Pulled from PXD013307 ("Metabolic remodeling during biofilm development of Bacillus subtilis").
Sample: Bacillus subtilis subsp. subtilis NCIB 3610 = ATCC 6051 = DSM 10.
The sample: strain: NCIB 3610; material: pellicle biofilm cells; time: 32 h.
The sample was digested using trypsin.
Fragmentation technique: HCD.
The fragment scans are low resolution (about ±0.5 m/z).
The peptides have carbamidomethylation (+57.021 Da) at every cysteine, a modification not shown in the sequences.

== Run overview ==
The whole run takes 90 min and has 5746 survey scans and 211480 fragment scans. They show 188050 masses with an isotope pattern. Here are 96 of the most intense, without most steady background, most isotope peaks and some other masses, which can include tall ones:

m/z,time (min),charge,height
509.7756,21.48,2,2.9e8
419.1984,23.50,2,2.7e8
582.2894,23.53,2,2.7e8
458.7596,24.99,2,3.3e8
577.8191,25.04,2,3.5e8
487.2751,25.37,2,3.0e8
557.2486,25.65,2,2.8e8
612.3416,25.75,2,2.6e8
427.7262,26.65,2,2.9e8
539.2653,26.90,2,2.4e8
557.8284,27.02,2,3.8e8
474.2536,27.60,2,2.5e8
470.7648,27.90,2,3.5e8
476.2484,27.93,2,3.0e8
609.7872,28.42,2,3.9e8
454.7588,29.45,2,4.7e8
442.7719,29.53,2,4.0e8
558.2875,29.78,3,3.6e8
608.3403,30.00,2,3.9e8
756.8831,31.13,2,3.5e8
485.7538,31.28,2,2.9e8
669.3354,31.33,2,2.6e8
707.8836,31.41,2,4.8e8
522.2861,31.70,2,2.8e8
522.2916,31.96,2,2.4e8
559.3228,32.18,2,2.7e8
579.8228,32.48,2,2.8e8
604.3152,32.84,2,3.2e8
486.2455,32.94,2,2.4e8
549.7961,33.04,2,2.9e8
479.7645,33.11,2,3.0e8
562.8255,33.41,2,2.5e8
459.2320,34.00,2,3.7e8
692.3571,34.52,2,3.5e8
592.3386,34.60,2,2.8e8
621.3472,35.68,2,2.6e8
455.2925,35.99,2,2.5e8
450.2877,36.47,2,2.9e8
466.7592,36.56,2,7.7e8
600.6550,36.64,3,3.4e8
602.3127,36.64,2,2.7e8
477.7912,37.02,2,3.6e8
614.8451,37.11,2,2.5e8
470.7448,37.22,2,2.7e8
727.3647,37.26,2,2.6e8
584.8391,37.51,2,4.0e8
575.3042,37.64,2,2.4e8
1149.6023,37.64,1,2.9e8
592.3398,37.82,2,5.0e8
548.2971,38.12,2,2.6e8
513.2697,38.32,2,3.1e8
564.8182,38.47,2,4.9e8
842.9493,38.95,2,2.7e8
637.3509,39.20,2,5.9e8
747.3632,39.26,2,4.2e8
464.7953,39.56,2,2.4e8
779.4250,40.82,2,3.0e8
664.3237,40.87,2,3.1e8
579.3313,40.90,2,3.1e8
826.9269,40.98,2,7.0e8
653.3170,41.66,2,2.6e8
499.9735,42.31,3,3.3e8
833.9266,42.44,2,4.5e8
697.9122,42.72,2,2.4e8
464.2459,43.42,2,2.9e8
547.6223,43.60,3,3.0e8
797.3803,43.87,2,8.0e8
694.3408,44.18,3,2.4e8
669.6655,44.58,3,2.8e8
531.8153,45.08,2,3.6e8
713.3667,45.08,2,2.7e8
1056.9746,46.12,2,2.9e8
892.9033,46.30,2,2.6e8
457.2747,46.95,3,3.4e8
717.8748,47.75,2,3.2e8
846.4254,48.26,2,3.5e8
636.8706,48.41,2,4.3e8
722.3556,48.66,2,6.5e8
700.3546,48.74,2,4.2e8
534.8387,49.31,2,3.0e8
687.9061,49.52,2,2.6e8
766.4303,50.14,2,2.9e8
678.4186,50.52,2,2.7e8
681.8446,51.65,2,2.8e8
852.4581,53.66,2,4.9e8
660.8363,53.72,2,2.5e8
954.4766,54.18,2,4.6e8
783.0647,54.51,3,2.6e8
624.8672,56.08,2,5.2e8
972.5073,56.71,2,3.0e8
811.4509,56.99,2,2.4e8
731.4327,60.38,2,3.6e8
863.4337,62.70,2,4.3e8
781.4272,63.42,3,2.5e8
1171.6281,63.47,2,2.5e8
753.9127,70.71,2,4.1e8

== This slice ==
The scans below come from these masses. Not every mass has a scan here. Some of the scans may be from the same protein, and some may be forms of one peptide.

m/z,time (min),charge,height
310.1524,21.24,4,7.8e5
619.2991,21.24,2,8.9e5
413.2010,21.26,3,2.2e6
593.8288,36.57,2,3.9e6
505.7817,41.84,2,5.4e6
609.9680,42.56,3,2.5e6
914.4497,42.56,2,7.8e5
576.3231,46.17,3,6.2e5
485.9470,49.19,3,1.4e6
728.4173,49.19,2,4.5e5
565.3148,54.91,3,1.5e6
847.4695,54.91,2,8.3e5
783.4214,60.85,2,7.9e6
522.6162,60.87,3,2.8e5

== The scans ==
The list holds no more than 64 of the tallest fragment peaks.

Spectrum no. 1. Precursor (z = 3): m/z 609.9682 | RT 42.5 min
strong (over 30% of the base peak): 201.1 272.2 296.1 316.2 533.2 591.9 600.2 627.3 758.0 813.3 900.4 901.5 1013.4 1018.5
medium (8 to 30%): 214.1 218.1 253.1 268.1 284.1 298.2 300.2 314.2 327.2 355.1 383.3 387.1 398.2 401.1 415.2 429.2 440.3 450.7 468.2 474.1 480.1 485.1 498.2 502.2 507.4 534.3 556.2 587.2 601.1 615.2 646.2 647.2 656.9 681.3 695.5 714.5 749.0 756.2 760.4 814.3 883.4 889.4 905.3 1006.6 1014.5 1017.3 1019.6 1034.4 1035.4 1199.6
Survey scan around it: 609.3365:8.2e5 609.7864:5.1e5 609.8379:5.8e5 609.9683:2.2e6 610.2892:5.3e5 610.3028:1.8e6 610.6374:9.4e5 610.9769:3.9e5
Marked peaks: y2 at 284.1, y3 at 398.2, y4 at 485.1, y5 at 556.2, y6 at 627.3, y7 at 756.2, y8 at 813.3, y8+++ at 272.2, y9 at 900.4, y9++ at 450.7, y10 at 1013.4, y10++ at 507.4, y11 at 1199.6, y11++ at 600.2, y12++ at 656.9, y13++ at 714.5, y14++ at 758.0, b2 at 201.1, b4 at 401.1, y4-NH3 at 468.2, y9-NH3 at 883.4, b3-H2O at 296.1, y6++ or b3 at 314.2, b5-H2O or y10-H2O++ at 498.2, y9 iso1 at 901.5, y10 iso1 at 1014.5
Proposed peptides: {"EALSDIWLSGEAASNHK": 0.99}

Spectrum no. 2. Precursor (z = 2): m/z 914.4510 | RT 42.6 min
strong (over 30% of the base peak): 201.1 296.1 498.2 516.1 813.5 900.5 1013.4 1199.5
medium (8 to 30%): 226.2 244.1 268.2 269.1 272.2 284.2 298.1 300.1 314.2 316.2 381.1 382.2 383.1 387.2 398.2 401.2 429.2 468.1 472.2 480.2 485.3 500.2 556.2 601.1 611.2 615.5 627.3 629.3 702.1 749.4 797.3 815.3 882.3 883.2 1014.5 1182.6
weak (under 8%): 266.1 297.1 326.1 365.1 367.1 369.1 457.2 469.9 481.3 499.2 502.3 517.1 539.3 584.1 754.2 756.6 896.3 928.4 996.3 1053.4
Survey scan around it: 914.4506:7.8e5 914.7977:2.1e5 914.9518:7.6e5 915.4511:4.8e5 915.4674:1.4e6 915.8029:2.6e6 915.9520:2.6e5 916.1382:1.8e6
The same neutral mass as scan 1, in a different charge state and at about the same time. Shared peaks include scan 1's y3, y4, y5, y6, y8, y9, y10 and y11.
Marked peaks: y2 at 284.2, y3 at 398.2, y4 at 485.3, y5 at 556.2, y6 at 627.3, y8 at 813.5, y9 at 900.5, y10 at 1013.4, y11 at 1199.5, b2 at 201.1, b3 at 314.2, b4 at 401.2, b5 at 516.1, b6 at 629.3, b7 at 815.3, b8 at 928.4, y2-H2O at 266.1, y3-NH3 at 381.1, y4-NH3 at 468.1, y5-NH3 at 539.3, y9-H2O at 882.3, y10-NH3 at 996.3, y11-NH3 at 1182.6, b3-H2O at 296.1, b4-H2O at 383.1, b5-H2O at 498.2, b6-H2O at 611.2, b7-H2O at 797.3, a6 at 601.1, b5-H2O iso1 at 499.2, b5 iso1 at 517.1, y10 iso1 at 1014.5
Proposed peptides: {"EALSDIWLSGEAASNHK": 0.99}

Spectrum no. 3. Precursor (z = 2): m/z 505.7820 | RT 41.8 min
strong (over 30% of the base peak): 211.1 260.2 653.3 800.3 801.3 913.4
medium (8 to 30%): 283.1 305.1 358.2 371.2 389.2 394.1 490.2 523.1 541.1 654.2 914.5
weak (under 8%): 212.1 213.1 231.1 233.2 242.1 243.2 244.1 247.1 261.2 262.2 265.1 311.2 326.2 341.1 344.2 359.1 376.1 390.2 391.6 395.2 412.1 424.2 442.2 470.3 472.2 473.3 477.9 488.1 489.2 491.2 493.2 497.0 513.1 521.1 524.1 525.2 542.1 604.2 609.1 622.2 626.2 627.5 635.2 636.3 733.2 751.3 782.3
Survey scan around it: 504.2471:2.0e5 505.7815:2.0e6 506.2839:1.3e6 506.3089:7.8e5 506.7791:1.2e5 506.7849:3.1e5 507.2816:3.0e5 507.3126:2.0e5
Marked peaks: y2 at 260.2, y3 at 389.2, y4 at 490.2, y5 at 653.3, y6 at 800.3, y7 at 913.4, b2 at 211.1, b3 at 358.2, b5 at 622.2, b6 at 751.3, y2-H2O at 242.1, y3-H2O at 371.2, y4-H2O at 472.2, y5-H2O at 635.2, y5-NH3 at 636.3, y6-H2O at 782.3, b5-H2O at 604.2, b6-H2O at 733.2, a4 at 493.2, y3 iso1 at 390.2, y4 iso1 at 491.2, y5 iso1 at 654.2, y6 iso1 at 801.3, y7 iso1 at 914.5
Proposed peptides: {"PLFYTELK": 0.99}

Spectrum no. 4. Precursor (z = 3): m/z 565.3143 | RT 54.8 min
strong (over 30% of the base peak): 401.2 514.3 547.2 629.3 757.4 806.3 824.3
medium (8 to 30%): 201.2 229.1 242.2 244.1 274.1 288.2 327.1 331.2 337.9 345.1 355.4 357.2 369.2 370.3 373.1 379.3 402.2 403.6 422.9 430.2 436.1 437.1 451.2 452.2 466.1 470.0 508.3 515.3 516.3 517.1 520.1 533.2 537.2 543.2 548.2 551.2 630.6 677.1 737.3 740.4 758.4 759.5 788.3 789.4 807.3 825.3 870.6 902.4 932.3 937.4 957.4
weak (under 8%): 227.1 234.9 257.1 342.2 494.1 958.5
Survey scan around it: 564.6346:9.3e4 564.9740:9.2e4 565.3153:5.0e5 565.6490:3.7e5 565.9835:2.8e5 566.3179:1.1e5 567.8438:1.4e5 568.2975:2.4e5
Marked peaks: y2 at 288.2, y3 at 401.2, y3++ at 201.2, y4 at 514.3, y5 at 629.3, y6 at 757.4, y6++ at 379.3, y8 at 957.4, b5 at 551.2, b6 at 737.3, b6++ at 369.2, b7 at 824.3, b8 at 937.4, y6-NH3 at 740.4, b9++ or b5-H2O at 533.2, y4 iso1 at 515.3, y6 iso1 at 758.4, b7 iso1 at 825.3, y8 iso1 at 958.5
Proposed peptides: {"KTASYWSLQDILLR": 0.99}

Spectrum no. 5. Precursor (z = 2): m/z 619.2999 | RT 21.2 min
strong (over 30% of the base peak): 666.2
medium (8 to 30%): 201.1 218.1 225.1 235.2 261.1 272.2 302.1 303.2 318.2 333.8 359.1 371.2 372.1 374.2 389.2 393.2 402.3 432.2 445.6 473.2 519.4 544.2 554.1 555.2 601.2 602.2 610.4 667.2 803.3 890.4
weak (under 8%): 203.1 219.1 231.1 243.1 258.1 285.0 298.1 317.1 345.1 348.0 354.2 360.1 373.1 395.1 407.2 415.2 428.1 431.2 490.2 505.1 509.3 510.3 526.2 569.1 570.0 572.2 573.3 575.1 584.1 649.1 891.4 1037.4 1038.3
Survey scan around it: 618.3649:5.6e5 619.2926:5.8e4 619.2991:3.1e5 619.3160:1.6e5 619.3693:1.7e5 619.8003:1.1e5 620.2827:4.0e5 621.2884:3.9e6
Marked peaks: y2 at 272.2, y3 at 432.2, y4 at 569.1, y5 at 666.2, y5++ at 333.8, y6 at 803.3, y6++ at 402.3, y7 at 890.4, y7++ at 445.6, y8 at 1037.4, y8++ at 519.4, b2 at 201.1, b3 at 348.0, b5 at 572.2, y3-NH3 at 415.2, b5-H2O at 554.1, a4 at 407.2, p-H2O++ at 610.4, y5 iso1 at 667.2, y7 iso1 at 891.4
Proposed peptides: {"SLFSHPHCPR": 0.99}

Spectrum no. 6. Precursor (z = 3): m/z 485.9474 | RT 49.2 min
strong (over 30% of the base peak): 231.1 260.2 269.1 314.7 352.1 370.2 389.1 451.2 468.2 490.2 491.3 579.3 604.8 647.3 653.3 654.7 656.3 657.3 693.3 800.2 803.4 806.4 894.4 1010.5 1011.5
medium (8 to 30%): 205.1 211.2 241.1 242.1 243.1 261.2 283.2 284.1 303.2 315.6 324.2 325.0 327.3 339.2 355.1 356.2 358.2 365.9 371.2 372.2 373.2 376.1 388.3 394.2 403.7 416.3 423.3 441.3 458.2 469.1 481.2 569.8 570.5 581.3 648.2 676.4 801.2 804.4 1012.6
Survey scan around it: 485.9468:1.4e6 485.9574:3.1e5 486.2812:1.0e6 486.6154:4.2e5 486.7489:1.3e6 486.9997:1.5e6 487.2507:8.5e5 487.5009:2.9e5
Compared with scan 3, the neutral mass is about 445.27 Da heavier. The peaks in common include that scan's y2, y3, y4, y5 and y6. Shifted by that mass: scan 3's b2 to 656.3 (b6 here), b3 to 803.4 (b7 here).
Marked peaks: y2 at 260.2, y3 at 389.1, y4 at 490.2, y5 at 653.3, y5++ at 327.3, y6 at 800.2, y8 at 1010.5, y9++ at 569.8, y11++ at 654.7, b2 at 205.1, b6 at 656.3, b7 at 803.4, y4 iso1 at 491.3, b6 iso1 at 657.3, b7 iso1 at 804.4
Proposed peptides: {"FGIKPLFYTELK": 0.99}

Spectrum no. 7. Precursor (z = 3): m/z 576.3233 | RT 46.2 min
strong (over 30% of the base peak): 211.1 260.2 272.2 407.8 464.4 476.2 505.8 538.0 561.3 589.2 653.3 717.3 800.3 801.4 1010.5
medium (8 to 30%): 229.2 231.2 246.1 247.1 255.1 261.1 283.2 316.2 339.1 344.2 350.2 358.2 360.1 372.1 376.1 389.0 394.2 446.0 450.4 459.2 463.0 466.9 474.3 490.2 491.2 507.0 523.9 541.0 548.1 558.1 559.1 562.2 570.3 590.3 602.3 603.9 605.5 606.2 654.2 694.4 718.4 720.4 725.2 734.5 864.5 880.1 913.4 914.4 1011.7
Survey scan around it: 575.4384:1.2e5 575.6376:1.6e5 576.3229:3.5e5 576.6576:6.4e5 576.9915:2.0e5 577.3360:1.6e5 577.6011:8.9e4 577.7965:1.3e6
Compared with scan 6, the neutral mass is about 271.13 Da heavier. Recurring here: that scan's y2, y4, y5, y6 and y8. Moved by the same mass: that scan's b2 to 476.2 (b4 here).
Marked peaks: y2 at 260.2, y4 at 490.2, y5 at 653.3, y6 at 800.3, y7 at 913.4, y8 at 1010.5, y8++ at 505.8, b2 at 272.2, b4 at 476.2, b5 at 589.2, b6 at 717.3, b7++ at 407.8, b8++ at 464.4, b12++ at 734.5, b2-NH3 at 255.1, b4-NH3 at 459.2, b9++ or y13+++ at 538.0, b5 iso1 at 590.3, y5 iso1 at 654.2, b6 iso1 at 718.4, y6 iso1 at 801.4, y7 iso1 at 914.4, y8 iso1 at 1011.7
Proposed peptides: {"DRFGIKPLFYTELK": 0.99}

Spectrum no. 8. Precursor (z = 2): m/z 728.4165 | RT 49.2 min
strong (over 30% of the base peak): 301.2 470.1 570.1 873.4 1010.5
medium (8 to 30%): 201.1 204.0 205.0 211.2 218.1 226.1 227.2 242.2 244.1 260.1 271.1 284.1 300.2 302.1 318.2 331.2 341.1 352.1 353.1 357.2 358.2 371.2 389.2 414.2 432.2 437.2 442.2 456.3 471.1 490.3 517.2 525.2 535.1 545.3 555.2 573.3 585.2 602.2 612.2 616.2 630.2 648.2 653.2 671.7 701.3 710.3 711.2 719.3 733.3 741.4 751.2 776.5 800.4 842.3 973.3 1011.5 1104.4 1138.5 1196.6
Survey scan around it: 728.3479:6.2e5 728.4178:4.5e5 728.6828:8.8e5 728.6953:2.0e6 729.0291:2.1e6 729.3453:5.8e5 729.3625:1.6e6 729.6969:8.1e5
The same neutral mass as scan 6, in a different charge state and at about the same time. Shared peaks include that scan's b2, y2, y3, y4, y5, y6, y8 and y9++.
Marked peaks: y2 at 260.1, y3 at 389.2, y4 at 490.3, y5 at 653.2, y6 at 800.4, y8 at 1010.5, y9 at 1138.5, y9++ at 570.1, b2 at 205.0, b3 at 318.2, b10 at 1196.6, y2-H2O at 242.2, y3-H2O at 371.2, b3-H2O at 300.2, p-H2O++ at 719.3, y8 iso1 at 1011.5
Proposed peptides: {"FGIKPLFYTELK": 0.99}

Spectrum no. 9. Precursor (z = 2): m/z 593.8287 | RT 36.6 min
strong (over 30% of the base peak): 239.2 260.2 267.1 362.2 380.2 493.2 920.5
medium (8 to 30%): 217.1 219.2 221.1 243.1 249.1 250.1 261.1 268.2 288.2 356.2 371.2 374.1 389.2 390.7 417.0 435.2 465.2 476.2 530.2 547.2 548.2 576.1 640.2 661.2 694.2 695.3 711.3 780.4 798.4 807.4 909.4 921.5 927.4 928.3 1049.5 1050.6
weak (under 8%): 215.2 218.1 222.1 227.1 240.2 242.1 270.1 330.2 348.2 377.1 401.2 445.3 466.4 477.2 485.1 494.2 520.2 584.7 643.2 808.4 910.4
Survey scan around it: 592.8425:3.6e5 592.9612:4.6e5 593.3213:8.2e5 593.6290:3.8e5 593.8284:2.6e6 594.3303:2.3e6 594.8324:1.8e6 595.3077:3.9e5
Marked peaks: y2 at 260.2, y3 at 389.2, y4 at 476.2, y5 at 547.2, y6 at 694.2, y7 at 807.4, y8 at 920.5, y9 at 1049.5, b2 at 267.1, b3 at 380.2, b4 at 493.2, b5 at 640.2, b6 at 711.3, b6++ at 356.2, b7 at 798.4, b8 at 927.4, y2-H2O at 242.1, y2-NH3 at 243.1, y5-NH3 at 530.2, b2-H2O at 249.1, b3-H2O at 362.2, b7-H2O at 780.4, b8-H2O at 909.4, a2 at 239.2, a4 at 465.2, p-H2O++ at 584.7, y4 iso1 at 477.2, b4 iso1 at 494.2, y6 iso1 at 695.3, y7 iso1 at 808.4, y8 iso1 at 921.5, b8 iso1 at 928.3, y9 iso1 at 1050.6
Proposed peptides: {"HELIFASEIK": 0.99}

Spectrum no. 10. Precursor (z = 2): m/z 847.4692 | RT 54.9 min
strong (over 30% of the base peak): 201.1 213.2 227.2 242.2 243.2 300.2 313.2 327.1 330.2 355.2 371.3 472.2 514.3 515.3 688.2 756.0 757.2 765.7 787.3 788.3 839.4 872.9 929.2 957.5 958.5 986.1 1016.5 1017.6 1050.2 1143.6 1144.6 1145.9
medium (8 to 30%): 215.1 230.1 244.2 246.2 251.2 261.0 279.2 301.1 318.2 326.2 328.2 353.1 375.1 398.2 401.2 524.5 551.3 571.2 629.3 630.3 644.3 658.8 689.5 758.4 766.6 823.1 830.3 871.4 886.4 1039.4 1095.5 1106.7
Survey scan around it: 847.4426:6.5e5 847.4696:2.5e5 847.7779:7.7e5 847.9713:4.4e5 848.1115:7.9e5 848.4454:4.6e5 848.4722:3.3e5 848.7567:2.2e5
Same neutral mass as scan 4, at another charge and at about the same time. The peaks in common include scan 4's b5, y3, y4, y5 and y8.
Marked peaks: y3 at 401.2, y4 at 514.3, y5 at 629.3, y8 at 957.5, y9 at 1143.6, b2 at 230.1, b5 at 551.3
Proposed peptides: {"KTASYWSLQDILLR": 0.99}

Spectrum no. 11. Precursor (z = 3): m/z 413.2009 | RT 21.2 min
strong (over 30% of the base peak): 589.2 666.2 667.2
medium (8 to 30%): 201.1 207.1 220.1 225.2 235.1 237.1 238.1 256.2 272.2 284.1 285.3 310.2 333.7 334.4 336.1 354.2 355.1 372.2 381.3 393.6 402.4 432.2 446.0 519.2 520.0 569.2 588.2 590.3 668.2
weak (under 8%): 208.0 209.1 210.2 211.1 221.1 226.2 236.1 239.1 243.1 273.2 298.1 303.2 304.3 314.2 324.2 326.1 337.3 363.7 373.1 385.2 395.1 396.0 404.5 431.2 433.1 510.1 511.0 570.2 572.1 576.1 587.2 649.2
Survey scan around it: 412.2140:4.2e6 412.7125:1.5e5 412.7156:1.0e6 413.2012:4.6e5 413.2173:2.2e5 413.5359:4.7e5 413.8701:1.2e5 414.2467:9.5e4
Same neutral mass as scan 5, in a different charge state and at about the same time. Shared peaks include scan 5's y2, y3, y4, y5, y5++, y6++, y7++ and y8++.
Marked peaks: y2 at 272.2, y3 at 432.2, y4 at 569.2, y5 at 666.2, y5++ at 333.7, y6++ at 402.4, y7++ at 446.0, y8++ at 519.2, b2 at 201.1, y3 iso1 at 433.1, y5 iso1 at 667.2
Proposed peptides: {"SLFSHPHCPR": 0.99}

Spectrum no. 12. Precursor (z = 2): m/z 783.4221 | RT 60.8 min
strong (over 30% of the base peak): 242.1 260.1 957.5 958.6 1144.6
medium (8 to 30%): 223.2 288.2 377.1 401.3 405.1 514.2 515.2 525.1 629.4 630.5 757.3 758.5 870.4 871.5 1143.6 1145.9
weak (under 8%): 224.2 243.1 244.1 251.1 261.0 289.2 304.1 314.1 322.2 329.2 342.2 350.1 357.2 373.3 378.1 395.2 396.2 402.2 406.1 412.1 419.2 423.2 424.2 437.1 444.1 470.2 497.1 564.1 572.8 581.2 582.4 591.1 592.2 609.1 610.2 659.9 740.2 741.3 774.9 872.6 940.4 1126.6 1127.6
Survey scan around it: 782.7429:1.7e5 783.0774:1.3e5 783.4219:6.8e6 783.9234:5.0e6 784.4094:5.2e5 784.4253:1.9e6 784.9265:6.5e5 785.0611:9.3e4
Compared with scan 4, the neutral mass is about 128.09 Da lighter. Shared peaks include that scan's y2, y3, y4, y5, y6 and y8. Moved by the same mass: that scan's b5 to 423.2 (b4 here), b6 to 609.1 (b5 here).
Marked peaks: y2 at 288.2, y3 at 401.3, y4 at 514.2, y5 at 629.4, y6 at 757.3, y7 at 870.4, y8 at 957.5, y9 at 1143.6, b3 at 260.1, b4 at 423.2, b5 at 609.1, y8-NH3 at 940.4, y9-NH3 at 1126.6, b3-H2O at 242.1, b4-H2O at 405.1, b5-H2O at 591.1, a5 at 581.2, y3 iso1 at 402.2, y9-NH3 iso1 at 1127.6
Proposed peptides: {"TASYWSLQDILLR": 0.99}

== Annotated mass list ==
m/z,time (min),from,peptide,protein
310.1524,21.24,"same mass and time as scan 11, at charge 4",SLFSHPHCPR,asnH
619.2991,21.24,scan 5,SLFSHPHCPR,asnH
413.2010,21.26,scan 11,SLFSHPHCPR,asnH
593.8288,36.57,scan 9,HELIFASEIK,asnH
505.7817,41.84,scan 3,PLFYTELK,asnH
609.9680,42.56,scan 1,EALSDIWLSGEAASNHK,asnH
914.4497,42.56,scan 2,EALSDIWLSGEAASNHK,asnH
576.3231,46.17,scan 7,DRFGIKPLFYTELK,asnH
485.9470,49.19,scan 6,FGIKPLFYTELK,asnH
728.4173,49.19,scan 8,FGIKPLFYTELK,asnH
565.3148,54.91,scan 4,KTASYWSLQDILLR,asnH
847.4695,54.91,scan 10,KTASYWSLQDILLR,asnH
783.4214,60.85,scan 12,TASYWSLQDILLR,asnH
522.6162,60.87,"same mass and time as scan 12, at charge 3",TASYWSLQDILLR,asnH

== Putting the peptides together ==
- Scans 1, 2, 3, 4, 5, 6, 7, 8, 9, 10, 11 and 12: 8 peptides of Asparagine synthetase [glutamine-hydrolyzing] 2 (asnH, P42113). These scans cover residues 140-173, 179-195 and 223-236 of its 747 residues.